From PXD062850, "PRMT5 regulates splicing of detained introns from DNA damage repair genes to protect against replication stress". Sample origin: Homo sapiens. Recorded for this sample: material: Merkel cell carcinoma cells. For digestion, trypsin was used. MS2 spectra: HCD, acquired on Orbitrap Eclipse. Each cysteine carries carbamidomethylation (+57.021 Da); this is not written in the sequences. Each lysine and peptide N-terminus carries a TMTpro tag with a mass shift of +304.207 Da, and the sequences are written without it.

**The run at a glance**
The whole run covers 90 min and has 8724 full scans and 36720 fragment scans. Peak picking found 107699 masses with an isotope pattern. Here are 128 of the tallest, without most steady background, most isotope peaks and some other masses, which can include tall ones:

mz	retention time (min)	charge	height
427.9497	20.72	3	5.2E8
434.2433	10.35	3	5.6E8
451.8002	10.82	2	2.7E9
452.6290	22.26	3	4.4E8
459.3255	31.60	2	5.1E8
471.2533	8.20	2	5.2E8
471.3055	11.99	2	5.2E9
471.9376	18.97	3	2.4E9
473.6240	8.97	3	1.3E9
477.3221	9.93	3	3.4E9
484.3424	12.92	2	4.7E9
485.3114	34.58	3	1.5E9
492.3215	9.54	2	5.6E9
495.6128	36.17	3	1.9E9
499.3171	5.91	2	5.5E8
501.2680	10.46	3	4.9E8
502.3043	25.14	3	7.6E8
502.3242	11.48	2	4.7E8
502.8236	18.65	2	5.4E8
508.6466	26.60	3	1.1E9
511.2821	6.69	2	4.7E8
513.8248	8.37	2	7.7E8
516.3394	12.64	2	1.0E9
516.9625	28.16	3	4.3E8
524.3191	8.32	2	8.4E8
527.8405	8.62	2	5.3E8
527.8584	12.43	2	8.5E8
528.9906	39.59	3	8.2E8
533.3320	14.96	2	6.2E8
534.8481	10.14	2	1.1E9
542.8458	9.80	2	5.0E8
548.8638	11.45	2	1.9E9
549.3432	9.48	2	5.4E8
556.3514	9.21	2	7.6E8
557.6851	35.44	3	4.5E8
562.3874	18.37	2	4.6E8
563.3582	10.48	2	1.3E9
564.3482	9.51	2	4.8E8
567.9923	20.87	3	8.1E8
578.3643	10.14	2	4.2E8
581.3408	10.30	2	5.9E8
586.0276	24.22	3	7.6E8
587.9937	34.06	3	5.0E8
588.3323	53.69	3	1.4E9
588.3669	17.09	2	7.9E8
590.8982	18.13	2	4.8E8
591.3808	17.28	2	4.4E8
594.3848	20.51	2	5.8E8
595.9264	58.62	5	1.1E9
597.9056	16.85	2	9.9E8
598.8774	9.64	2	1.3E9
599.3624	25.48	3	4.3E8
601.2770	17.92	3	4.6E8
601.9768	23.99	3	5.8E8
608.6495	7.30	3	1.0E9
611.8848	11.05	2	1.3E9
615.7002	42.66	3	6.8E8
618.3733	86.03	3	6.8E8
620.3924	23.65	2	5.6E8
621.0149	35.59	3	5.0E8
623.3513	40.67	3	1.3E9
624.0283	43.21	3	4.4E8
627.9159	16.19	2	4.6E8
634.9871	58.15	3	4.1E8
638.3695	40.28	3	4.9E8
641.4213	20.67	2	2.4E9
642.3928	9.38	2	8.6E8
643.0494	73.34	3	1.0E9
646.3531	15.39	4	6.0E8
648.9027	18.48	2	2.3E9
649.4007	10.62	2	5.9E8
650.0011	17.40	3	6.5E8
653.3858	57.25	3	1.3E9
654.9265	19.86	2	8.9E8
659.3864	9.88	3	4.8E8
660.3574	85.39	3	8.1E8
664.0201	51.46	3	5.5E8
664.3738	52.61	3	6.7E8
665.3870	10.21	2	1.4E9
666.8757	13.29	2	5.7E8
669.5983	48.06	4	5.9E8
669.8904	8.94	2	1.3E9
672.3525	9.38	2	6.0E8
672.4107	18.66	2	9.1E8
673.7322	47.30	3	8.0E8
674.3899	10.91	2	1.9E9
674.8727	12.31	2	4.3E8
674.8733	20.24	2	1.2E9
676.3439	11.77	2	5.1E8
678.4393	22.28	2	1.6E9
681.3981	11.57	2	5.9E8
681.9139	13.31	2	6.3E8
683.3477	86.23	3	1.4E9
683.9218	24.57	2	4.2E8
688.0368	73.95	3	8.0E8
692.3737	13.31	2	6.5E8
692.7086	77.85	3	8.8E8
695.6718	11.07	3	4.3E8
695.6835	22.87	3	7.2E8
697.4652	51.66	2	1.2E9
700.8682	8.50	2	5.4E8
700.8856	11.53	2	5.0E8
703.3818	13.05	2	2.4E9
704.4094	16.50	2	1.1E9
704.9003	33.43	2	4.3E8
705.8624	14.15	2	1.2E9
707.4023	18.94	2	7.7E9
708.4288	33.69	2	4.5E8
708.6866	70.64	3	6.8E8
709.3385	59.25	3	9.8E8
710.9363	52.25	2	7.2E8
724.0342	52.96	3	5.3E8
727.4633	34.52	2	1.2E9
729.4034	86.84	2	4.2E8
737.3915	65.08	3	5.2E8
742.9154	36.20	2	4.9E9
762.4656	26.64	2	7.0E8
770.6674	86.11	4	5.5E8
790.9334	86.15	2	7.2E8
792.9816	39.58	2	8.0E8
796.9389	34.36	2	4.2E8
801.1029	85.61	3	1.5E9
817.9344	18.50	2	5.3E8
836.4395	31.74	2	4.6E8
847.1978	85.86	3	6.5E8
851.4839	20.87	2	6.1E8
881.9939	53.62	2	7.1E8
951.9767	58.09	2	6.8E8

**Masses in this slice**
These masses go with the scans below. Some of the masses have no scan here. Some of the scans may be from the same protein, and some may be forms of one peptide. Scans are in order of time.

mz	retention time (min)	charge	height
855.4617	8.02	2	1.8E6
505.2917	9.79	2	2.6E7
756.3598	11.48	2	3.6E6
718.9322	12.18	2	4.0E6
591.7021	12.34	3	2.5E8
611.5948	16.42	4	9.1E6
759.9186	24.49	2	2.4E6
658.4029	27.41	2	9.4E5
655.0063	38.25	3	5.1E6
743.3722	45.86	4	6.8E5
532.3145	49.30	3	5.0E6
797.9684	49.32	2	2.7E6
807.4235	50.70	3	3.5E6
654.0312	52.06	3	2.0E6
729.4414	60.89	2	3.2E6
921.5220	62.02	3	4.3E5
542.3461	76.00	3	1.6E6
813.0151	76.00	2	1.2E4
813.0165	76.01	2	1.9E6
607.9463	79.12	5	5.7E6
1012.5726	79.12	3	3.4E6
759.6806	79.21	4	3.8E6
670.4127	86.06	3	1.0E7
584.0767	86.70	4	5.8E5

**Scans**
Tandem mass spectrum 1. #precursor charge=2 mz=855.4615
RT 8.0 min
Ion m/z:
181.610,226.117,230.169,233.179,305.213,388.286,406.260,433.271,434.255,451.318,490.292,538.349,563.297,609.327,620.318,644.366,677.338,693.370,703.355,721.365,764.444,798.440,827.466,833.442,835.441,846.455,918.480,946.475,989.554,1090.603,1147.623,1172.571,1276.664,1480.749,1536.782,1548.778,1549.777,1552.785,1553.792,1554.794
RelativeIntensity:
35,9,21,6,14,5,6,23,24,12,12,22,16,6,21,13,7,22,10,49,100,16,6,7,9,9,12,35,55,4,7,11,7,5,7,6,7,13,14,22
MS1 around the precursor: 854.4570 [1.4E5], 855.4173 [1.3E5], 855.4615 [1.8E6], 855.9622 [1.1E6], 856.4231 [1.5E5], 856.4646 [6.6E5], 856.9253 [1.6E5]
Top candidate: EEGTPQPESK
Probability correct: 0.99
Source protein: AT-rich interactive domain-containing protein 1B (ARID1B, Q8NFD5)
Labelled peaks:
* 226.117 = internal-PQ
* 305.213 = cleaved tag
* 406.260 = a1+
* 434.255 = b1+
* 451.318 = y1+
* 538.349 = y2+
* 563.297 = b2+
* 620.318 = b3+
* 693.370 = a4+
* 703.355 = b4-H2O+
* 721.365 = b4+
* 764.444 = y4+
* 846.455 = precursor-H2O++
* 918.480 = a6+
* 946.475 = b6+
* 989.554 = y6+
* 1090.603 = y7+
* 1147.623 = y8+
* 1172.571 = b8+
* 1276.664 = y9+

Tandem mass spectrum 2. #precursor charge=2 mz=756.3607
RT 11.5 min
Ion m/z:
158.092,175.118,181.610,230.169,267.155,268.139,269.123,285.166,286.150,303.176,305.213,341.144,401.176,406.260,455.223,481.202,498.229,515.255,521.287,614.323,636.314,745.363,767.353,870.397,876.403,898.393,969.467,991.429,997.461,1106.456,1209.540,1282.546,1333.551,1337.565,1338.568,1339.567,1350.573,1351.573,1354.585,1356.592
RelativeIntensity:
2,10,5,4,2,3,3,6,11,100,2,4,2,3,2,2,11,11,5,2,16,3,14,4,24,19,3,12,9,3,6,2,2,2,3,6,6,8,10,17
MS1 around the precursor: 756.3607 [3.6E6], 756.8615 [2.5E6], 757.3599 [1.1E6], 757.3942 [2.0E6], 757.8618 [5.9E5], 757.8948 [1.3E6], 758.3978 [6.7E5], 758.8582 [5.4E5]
Top candidate: TDDMMVPDQR
Probability correct: 0.99
Source protein: AT-rich interactive domain-containing protein 1B (ARID1B, Q8NFD5)
Labelled peaks:
* 158.092 = y1-NH3+
* 175.118 = y1+
* 285.166 = y2-H2O+
* 286.150 = y2-NH3+
* 303.176 = y2+
* 305.213 = cleaved tag
* 341.144 = internal-PDQ
* 401.176 = y3-NH3+
* 406.260 = b1+
* 498.229 = y4-NH3+
* 515.255 = y4+
* 521.287 = b2+
* 614.323 = y5+
* 636.314 = b3+
* 745.363 = y6+
* 767.353 = b4+
* 870.397 = a5+
* 876.403 = y7+
* 898.393 = b5+
* 969.467 = a6+
* 991.429 = y8+
* 997.461 = b6+
* 1106.456 = y9+
* 1209.540 = b8+

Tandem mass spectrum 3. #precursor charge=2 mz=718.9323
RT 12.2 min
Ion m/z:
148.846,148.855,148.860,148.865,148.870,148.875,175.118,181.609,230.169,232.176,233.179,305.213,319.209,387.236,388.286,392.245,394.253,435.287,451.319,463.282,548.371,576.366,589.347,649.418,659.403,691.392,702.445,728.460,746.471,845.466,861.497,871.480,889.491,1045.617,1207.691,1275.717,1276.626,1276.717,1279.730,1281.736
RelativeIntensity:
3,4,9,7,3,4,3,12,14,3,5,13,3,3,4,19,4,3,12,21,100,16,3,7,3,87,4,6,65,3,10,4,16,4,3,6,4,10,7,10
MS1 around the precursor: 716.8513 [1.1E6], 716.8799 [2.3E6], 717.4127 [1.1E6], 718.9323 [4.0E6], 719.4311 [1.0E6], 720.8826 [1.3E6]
Top candidate: SALDPTPK
Probability correct: 0.99
Source protein: Protein TASOR (TASOR, Q9UK61)
Labelled peaks:
* 305.213 = cleaved tag
* 392.245 = b1+
* 435.287 = a2+
* 451.319 = y1+
* 463.282 = b2+
* 548.371 = y2+
* 576.366 = b3+
* 649.418 = y3+
* 691.392 = b4+
* 728.460 = y4-H2O+
* 746.471 = y4+
* 861.497 = y5+
* 871.480 = b6-H2O+
* 889.491 = b6+
* 1045.617 = y7+

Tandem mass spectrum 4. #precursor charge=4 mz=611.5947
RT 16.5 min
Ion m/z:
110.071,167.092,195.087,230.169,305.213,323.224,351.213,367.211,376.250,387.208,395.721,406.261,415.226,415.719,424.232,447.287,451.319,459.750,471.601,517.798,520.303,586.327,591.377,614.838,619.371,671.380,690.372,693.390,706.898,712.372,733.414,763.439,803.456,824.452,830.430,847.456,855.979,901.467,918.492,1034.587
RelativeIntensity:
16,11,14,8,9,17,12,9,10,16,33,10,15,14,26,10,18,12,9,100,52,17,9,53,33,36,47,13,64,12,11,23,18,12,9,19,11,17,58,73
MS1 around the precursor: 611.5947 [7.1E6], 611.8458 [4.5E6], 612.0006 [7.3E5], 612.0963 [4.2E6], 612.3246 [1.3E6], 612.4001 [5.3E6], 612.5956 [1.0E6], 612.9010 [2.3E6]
Top candidate: AQADEVLQLREELEALRR
Probability correct: 0.90
Source protein: Periplakin (PPL, O60437)
Labelled peaks:
* 305.213 = cleaved tag
* 376.250 = b1+
* 471.601 = y11+++
* 586.327 = y9++
* 690.372 = b4+
* 706.898 = y11++
* 763.439 = y12++

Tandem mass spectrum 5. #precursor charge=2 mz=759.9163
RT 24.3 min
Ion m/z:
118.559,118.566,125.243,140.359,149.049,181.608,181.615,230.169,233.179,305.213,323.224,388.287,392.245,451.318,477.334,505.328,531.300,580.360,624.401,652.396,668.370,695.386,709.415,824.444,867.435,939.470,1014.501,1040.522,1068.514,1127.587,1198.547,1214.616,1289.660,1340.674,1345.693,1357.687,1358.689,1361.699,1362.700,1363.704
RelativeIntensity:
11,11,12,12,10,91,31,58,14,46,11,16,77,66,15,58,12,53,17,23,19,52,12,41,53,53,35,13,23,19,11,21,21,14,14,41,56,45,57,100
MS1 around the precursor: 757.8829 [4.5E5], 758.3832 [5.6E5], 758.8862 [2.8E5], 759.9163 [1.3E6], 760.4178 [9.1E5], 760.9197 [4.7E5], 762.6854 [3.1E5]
Top candidate: SLFGDDEK
Probability correct: 0.99
Source protein: Cleavage and polyadenylation specificity factor subunit 2 (CPSF2, Q9P2I0)
Labelled peaks:
* 305.213 = cleaved tag
* 392.245 = b1+
* 451.318 = y1+
* 477.334 = a2+
* 505.328 = b2+
* 580.360 = y2+
* 624.401 = a3+
* 652.396 = b3+
* 695.386 = y3+
* 709.415 = b4+
* 824.444 = b5+
* 867.435 = y5+
* 939.470 = b6+
* 1014.501 = y6+
* 1040.522 = a7+
* 1068.514 = b7+
* 1127.587 = y7+

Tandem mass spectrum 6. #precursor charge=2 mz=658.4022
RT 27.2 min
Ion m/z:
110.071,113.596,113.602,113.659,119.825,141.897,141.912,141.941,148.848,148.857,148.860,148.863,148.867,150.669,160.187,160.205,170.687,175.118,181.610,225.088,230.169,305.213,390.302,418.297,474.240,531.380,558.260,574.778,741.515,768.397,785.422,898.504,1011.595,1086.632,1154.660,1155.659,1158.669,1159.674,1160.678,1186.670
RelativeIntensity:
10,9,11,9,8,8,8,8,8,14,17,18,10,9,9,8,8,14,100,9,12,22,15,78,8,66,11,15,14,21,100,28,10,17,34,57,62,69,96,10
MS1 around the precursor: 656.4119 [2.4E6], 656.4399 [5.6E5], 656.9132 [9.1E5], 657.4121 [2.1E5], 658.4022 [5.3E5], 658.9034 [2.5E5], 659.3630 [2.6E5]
Top candidate: LIPITGGNAR
Probability correct: 0.99
Source protein: Protein TASOR (TASOR, Q9UK61)
Labelled peaks:
* 175.118 = y1+
* 305.213 = cleaved tag
* 390.302 = a1+
* 418.297 = b1+
* 474.240 = y5+
* 531.380 = b2+
* 558.260 = y6-NH3+
* 741.515 = b4+
* 768.397 = y8-NH3+
* 785.422 = y8+
* 898.504 = y9+

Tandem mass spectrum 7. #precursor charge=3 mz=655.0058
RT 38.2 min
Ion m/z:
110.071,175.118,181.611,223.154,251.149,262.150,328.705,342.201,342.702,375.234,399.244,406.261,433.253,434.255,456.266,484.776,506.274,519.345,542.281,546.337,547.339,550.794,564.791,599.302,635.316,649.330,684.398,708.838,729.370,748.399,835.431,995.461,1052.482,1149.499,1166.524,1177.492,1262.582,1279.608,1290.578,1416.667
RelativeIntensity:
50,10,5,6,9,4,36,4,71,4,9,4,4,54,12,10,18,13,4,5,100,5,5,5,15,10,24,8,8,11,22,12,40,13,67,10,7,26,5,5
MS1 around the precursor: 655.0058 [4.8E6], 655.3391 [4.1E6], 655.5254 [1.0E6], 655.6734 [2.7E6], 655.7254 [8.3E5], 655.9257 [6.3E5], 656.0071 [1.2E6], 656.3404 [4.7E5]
Top candidate: EIHLNGCSLEMLSR
Probability correct: 0.99
Source protein: Cleavage and polyadenylation specificity factor subunit 2 (CPSF2, Q9P2I0)
Labelled peaks:
* 110.071 = immonium H
* 175.118 = y1+
* 223.154 = internal-IH-CO
* 251.149 = internal-IH
* 262.150 = y2+
* 342.702 = b3++
* 375.234 = y3+
* 399.244 = b4++
* 406.261 = a1+
* 434.255 = b1+
* 456.266 = b5++
* 484.776 = b6++
* 506.274 = y4+
* 519.345 = a2+
* 547.339 = b2+
* 564.791 = b7++
* 599.302 = b8-H2O++
* 635.316 = y5+
* 649.330 = precursor-NH3+++
* 684.398 = b3+
* 708.838 = y12++
* 729.370 = b10++
* 748.399 = y6+
* 835.431 = y7+
* 995.461 = y8+
* 1052.482 = y9+
* 1149.499 = y10-NH3+
* 1166.524 = y10+
* 1262.582 = y11-NH3+
* 1279.608 = y11+
* 1416.667 = y12+

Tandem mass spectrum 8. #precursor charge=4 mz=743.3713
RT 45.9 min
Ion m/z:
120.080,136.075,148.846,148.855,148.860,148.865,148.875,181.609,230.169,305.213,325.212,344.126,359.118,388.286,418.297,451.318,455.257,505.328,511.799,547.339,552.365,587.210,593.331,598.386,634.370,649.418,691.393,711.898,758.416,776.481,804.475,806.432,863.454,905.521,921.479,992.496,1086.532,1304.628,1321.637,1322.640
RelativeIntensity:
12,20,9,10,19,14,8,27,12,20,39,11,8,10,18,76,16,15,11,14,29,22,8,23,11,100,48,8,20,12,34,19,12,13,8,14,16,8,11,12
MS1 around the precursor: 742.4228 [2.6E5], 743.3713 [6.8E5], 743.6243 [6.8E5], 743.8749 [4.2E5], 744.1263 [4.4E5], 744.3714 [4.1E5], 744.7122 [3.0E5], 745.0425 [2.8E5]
Top candidate: LESGLTN(+0.98)GDEPMDQDLSDVPTK
Probability correct: 0.80
Source protein: Cleavage and polyadenylation specificity factor subunit 2 (CPSF2, Q9P2I0), if the peptide is right
Labelled peaks:
* 305.213 = cleaved tag
* 325.212 = y3++
* 344.126 = internal-PMD
* 359.118 = internal-DQD
* 418.297 = b1+
* 451.318 = y1+
* 547.339 = b2+
* 552.365 = y2+
* 587.210 = internal-PMDQD
* 634.370 = b3+
* 649.418 = y3+
* 691.393 = b4+
* 776.481 = a5+
* 804.475 = b5+
* 905.521 = b6+
* 1321.637 = b10+
* 1322.640 = b10+ M+1

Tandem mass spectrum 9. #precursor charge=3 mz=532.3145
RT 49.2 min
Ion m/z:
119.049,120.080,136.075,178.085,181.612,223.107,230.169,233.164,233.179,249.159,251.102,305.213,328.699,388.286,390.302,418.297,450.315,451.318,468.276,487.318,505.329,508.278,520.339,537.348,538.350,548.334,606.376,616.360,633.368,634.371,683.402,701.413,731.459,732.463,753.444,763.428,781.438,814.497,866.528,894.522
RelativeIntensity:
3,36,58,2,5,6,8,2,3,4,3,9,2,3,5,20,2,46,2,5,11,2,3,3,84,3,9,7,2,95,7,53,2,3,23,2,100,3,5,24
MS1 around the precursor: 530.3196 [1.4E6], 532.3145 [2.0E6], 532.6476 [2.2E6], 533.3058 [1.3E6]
Top candidate: LSEFIYSK
Probability correct: 0.99
Source protein: Protein TASOR (TASOR, Q9UK61)
Labelled peaks:
* 120.080 = immonium F
* 136.075 = immonium Y
* 223.107 = internal-YS-CO
* 251.102 = internal-YS
* 305.213 = cleaved tag
* 390.302 = a1+
* 418.297 = b1+
* 451.318 = y1+
* 487.318 = b2-H2O+
* 505.329 = b2+
* 520.339 = y2-H2O+
* 538.350 = y2+
* 606.376 = a3+
* 616.360 = b3-H2O+
* 634.371 = b3+
* 683.402 = y3-H2O+
* 701.413 = y3+
* 753.444 = a4+
* 763.428 = b4-H2O+
* 781.438 = b4+
* 814.497 = y4+
* 866.528 = a5+
* 894.522 = b5+

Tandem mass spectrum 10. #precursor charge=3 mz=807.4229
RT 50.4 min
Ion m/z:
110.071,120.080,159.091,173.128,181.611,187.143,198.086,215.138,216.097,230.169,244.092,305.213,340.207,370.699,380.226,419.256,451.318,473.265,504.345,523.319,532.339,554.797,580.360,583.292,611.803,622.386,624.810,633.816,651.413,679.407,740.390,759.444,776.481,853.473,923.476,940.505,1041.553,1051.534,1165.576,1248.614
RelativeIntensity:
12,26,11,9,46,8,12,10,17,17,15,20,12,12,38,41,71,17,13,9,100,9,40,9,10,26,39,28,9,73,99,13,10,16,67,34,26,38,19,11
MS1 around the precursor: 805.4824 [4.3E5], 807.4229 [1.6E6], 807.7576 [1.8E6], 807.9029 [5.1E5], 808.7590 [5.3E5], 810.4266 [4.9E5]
Top candidate: NLFEDQNTLTSICEK
Probability correct: 0.99
Source protein: Exportin-2 (CSE1L, P55060)
Labelled peaks:
* 120.080 = immonium F
* 187.143 = internal-TL-CO
* 198.086 = internal-NT-H2O
* 215.138 = internal-TL
* 216.097 = internal-NT
* 244.092 = internal-DQ
* 305.213 = cleaved tag
* 370.699 = y3++
* 419.256 = b1+
* 451.318 = y1+
* 504.345 = a2+
* 532.339 = b2+
* 580.360 = y2+
* 651.413 = a3+
* 679.407 = b3+
* 740.390 = y3+
* 853.473 = y4+
* 923.476 = b5+
* 940.505 = y5+
* 1041.553 = y6+
* 1051.534 = b6+
* 1165.576 = b7+
* 1248.614 = b8-H2O+

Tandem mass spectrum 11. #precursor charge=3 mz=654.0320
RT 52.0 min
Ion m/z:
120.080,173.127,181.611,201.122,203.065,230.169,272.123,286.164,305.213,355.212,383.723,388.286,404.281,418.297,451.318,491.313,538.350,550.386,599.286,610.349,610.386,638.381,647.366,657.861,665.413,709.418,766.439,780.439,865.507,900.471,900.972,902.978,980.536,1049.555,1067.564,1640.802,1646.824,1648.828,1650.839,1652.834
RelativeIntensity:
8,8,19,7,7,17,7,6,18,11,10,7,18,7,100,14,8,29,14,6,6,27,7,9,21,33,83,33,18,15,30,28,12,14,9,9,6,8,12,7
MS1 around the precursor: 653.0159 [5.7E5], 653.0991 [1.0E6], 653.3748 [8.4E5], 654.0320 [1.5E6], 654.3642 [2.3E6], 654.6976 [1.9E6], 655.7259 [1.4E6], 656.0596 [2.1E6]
Top candidate: VSFAGVDSLDDVK
Probability correct: 0.99
Source protein: Protein TASOR (TASOR, Q9UK61)
Labelled peaks:
* 120.080 = immonium F
* 173.127 = internal-SL-CO
* 201.122 = internal-SL
* 203.065 = internal-DS
* 272.123 = internal-GVD
* 305.213 = cleaved tag
* 404.281 = b1+
* 451.318 = y1+
* 491.313 = b2+
* 550.386 = y2+
* 610.386 = a3+
* 638.381 = b3+
* 665.413 = y3+
* 709.418 = b4+
* 766.439 = b5+
* 780.439 = y4+
* 865.507 = b6+
* 980.536 = b7+
* 1049.555 = b8-H2O+
* 1067.564 = b8+

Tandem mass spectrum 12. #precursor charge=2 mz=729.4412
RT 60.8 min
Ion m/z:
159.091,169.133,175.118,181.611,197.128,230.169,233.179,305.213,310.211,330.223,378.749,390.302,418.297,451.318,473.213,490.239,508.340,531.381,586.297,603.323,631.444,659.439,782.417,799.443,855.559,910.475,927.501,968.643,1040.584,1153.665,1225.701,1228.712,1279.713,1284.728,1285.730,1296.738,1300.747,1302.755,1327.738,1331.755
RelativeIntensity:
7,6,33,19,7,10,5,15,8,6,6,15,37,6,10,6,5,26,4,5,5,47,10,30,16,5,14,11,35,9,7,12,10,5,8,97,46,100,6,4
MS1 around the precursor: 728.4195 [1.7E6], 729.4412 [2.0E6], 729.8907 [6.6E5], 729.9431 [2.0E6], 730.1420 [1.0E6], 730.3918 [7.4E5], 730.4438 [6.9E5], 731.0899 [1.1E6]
Top candidate: LLQPVLWER
Probability correct: 0.99
Source protein: Exportin-2 (CSE1L, P55060)
Labelled peaks:
* 159.091 = immonium W
* 169.133 = internal-PV-CO
* 175.118 = y1+
* 197.128 = internal-PV
* 305.213 = cleaved tag
* 310.211 = internal-PVL
* 390.302 = a1+
* 418.297 = b1+
* 473.213 = y3-NH3+
* 490.239 = y3+
* 531.381 = b2+
* 586.297 = y4-NH3+
* 603.323 = y4+
* 631.444 = a3+
* 659.439 = b3+
* 782.417 = y6-NH3+
* 799.443 = y6+
* 855.559 = b5+
* 910.475 = y7-NH3+
* 927.501 = y7+
* 968.643 = b6+
* 1040.584 = y8+

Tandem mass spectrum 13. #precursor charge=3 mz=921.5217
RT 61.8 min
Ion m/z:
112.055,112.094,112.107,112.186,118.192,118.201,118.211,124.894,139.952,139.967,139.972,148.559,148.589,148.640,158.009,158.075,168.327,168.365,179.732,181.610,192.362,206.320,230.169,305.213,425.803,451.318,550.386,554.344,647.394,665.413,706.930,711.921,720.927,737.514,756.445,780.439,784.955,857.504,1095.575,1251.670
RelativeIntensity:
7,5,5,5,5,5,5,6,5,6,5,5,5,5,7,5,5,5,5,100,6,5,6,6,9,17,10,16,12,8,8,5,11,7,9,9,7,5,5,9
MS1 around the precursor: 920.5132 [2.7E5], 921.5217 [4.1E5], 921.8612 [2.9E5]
Compared with scan 11, this peptide measures about 802.47 Da heavier. Shared peaks include that scan's y1+, y2+, y3+ and y4+.
Top candidate: KLPCVSFAGVDSLDDVK
Probability correct: 0.99
Source protein: Protein TASOR (TASOR, Q9UK61)
Labelled peaks:
* 305.213 = cleaved tag
* 425.803 = b2++
* 451.318 = y1+
* 550.386 = y2+
* 554.344 = b4++
* 647.394 = b6++
* 665.413 = y3+
* 711.921 = b7-H2O++
* 720.927 = b7++
* 737.514 = b1+
* 756.445 = b8++
* 780.439 = y4+
* 784.955 = b9++
* 1095.575 = y7+
* 1251.670 = y9+

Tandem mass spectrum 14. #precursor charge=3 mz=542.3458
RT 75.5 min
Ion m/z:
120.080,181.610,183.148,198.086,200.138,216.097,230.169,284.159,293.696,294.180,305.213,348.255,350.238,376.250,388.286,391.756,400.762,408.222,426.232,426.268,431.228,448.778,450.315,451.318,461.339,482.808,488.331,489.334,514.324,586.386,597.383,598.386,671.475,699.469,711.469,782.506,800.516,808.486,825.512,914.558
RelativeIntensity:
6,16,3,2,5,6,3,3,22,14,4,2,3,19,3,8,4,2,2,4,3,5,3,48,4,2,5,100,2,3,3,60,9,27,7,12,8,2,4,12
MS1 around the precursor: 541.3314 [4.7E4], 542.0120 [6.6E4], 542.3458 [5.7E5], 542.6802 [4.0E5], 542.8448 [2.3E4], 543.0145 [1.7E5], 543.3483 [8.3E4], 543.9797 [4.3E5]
Top candidate: ALPLTNLFK
Probability correct: 0.99
Source protein: Exportin-2 (CSE1L, P55060)
Labelled peaks:
* 120.080 = immonium F
* 198.086 = internal-TN-H2O
* 216.097 = internal-TN
* 305.213 = cleaved tag
* 348.255 = a1+
* 376.250 = b1+
* 426.232 = internal-PLTN
* 451.318 = y1+
* 461.339 = a2+
* 489.334 = b2+
* 586.386 = b3+
* 598.386 = y2+
* 671.475 = a4+
* 699.469 = b4+
* 711.469 = y3+
* 782.506 = b5-H2O+
* 800.516 = b5+
* 808.486 = y4-NH3+
* 825.512 = y4+
* 914.558 = b6+

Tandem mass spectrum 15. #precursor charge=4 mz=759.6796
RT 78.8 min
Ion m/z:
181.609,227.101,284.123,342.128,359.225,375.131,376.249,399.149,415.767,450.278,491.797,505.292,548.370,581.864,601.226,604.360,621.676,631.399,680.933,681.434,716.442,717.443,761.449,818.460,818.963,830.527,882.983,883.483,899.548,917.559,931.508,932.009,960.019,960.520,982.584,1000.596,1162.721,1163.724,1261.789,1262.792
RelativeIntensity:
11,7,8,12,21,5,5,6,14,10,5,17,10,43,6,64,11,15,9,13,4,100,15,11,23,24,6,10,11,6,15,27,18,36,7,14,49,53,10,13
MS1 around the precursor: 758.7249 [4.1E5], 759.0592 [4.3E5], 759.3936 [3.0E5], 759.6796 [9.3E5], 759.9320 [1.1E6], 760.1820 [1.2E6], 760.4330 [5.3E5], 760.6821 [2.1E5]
Top candidate: AEVLISTVGPEDCVVPFLTRPK
Probability correct: 0.99
Source protein: Methionine--tRNA ligase, cytoplasmic (MARS1, P56192)
Labelled peaks:
* 227.101 = internal-PE
* 284.123 = internal-GPE
* 342.128 = internal-PED
* 375.131 = internal-DCV
* 376.249 = b1+
* 399.149 = internal-GPED
* 505.292 = b2+
* 548.370 = y2+
* 581.864 = y7++
* 601.226 = internal-PEDCV
* 604.360 = b3+
* 631.399 = y8++
* 680.933 = y9++
* 681.434 = y9++ M+1
* 717.443 = b4+
* 818.460 = y11++
* 830.527 = b5+
* 882.983 = y12++
* 883.483 = y12++ M+1
* 899.548 = b6-H2O+
* 917.559 = b6+
* 931.508 = y13++
* 932.009 = y13++ M+1
* 960.019 = y14++
* 960.520 = y14++ M+1
* 1000.596 = b7-H2O+
* 1162.721 = y7+
* 1163.724 = y7+ M+1
* 1261.789 = y8+
* 1262.792 = y8+ M+1

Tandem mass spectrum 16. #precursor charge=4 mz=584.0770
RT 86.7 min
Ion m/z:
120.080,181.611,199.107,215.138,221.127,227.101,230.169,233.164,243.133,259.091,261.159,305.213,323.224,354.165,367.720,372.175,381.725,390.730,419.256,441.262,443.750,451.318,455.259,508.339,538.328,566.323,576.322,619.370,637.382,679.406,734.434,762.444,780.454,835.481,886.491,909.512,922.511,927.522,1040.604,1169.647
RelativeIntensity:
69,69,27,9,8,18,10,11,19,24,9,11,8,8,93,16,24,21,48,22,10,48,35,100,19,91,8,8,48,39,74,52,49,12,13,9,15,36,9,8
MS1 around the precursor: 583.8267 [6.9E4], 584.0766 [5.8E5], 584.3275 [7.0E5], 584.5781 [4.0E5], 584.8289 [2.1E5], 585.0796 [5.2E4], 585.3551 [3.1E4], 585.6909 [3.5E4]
Top candidate: NFLTFLEELSTPEGK
Probability correct: 0.99
Source protein: Protein TASOR (TASOR, Q9UK61)
Labelled peaks:
* 120.080 = immonium F
* 199.107 = internal-TP
* 215.138 = internal-LT
* 227.101 = internal-PE
* 233.164 = internal-FL-CO
* 243.133 = internal-LE
* 259.091 = internal-EE
* 261.159 = internal-FL
* 305.213 = cleaved tag
* 354.165 = internal-LEE-H2O
* 367.720 = y4++
* 372.175 = internal-LEE
* 419.256 = b1+
* 451.318 = y1+
* 508.339 = y2+
* 538.328 = a2+
* 566.323 = b2+
* 619.370 = y3-H2O+
* 637.382 = y3+
* 679.406 = b3+
* 734.434 = y4+
* 762.444 = b4-H2O+
* 780.454 = b4+
* 835.481 = y5+
* 909.512 = b5-H2O+
* 922.511 = y6+
* 927.522 = b5+
* 1040.604 = b6+
* 1169.647 = b7+

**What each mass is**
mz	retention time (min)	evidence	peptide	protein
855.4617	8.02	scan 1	EEGTPQPESK	ARID1B
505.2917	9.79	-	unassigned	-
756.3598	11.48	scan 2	TDDMMVPDQR	ARID1B
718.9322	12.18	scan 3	SALDPTPK	TASOR
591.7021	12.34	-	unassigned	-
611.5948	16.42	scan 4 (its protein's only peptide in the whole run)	AQADEVLQLREELEALRR	PPL (rests on one peptide)
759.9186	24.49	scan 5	SLFGDDEK	CPSF2
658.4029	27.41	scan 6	LIPITGGNAR	TASOR
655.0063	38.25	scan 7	EIHLNGCSLEMLSR	CPSF2
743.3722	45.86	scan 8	LESGLTN(+0.98)GDEPMDQDLSDVPTK (uncertain)	CPSF2, if the peptide is right
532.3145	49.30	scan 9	LSEFIYSK	TASOR
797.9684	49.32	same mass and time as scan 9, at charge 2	LSEFIYSK	TASOR
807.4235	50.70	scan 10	NLFEDQNTLTSICEK	CSE1L
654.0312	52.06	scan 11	VSFAGVDSLDDVK	TASOR
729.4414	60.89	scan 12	LLQPVLWER	CSE1L
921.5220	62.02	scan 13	KLPCVSFAGVDSLDDVK	TASOR
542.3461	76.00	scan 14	ALPLTNLFK	CSE1L
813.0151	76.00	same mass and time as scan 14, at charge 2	ALPLTNLFK	CSE1L
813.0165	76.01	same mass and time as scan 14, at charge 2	ALPLTNLFK	CSE1L
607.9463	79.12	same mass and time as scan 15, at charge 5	AEVLISTVGPEDCVVPFLTRPK	MARS1
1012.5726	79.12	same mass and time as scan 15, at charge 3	AEVLISTVGPEDCVVPFLTRPK	MARS1
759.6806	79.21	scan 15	AEVLISTVGPEDCVVPFLTRPK	MARS1
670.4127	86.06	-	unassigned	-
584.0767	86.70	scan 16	NFLTFLEELSTPEGK	TASOR

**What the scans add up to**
- Scans 1 and 2: 2 peptides of AT-rich interactive domain-containing protein 1B (ARID1B, Q8NFD5). These scans cover residues 1104-1113 and 1566-1575 of its 2319 residues.
- Scans 3, 6, 9, 11, 13 and 16: 6 peptides of Protein TASOR (TASOR, Q9UK61). These scans cover residues 267-274, 917-926, 1061-1068, 1299-1315 and 1348-1362 of its 1670 residues.
- Scans 5 and 7: 2 peptides of Cleavage and polyadenylation specificity factor subunit 2 (CPSF2, Q9P2I0). These scans cover residues 181-194 and 681-688 of its 782 residues. Scan 8 may belong here too.
- Scans 10, 12 and 14: 3 peptides of Exportin-2 (CSE1L, P55060). These scans cover residues 181-189, 332-346 and 689-697 of its 971 residues.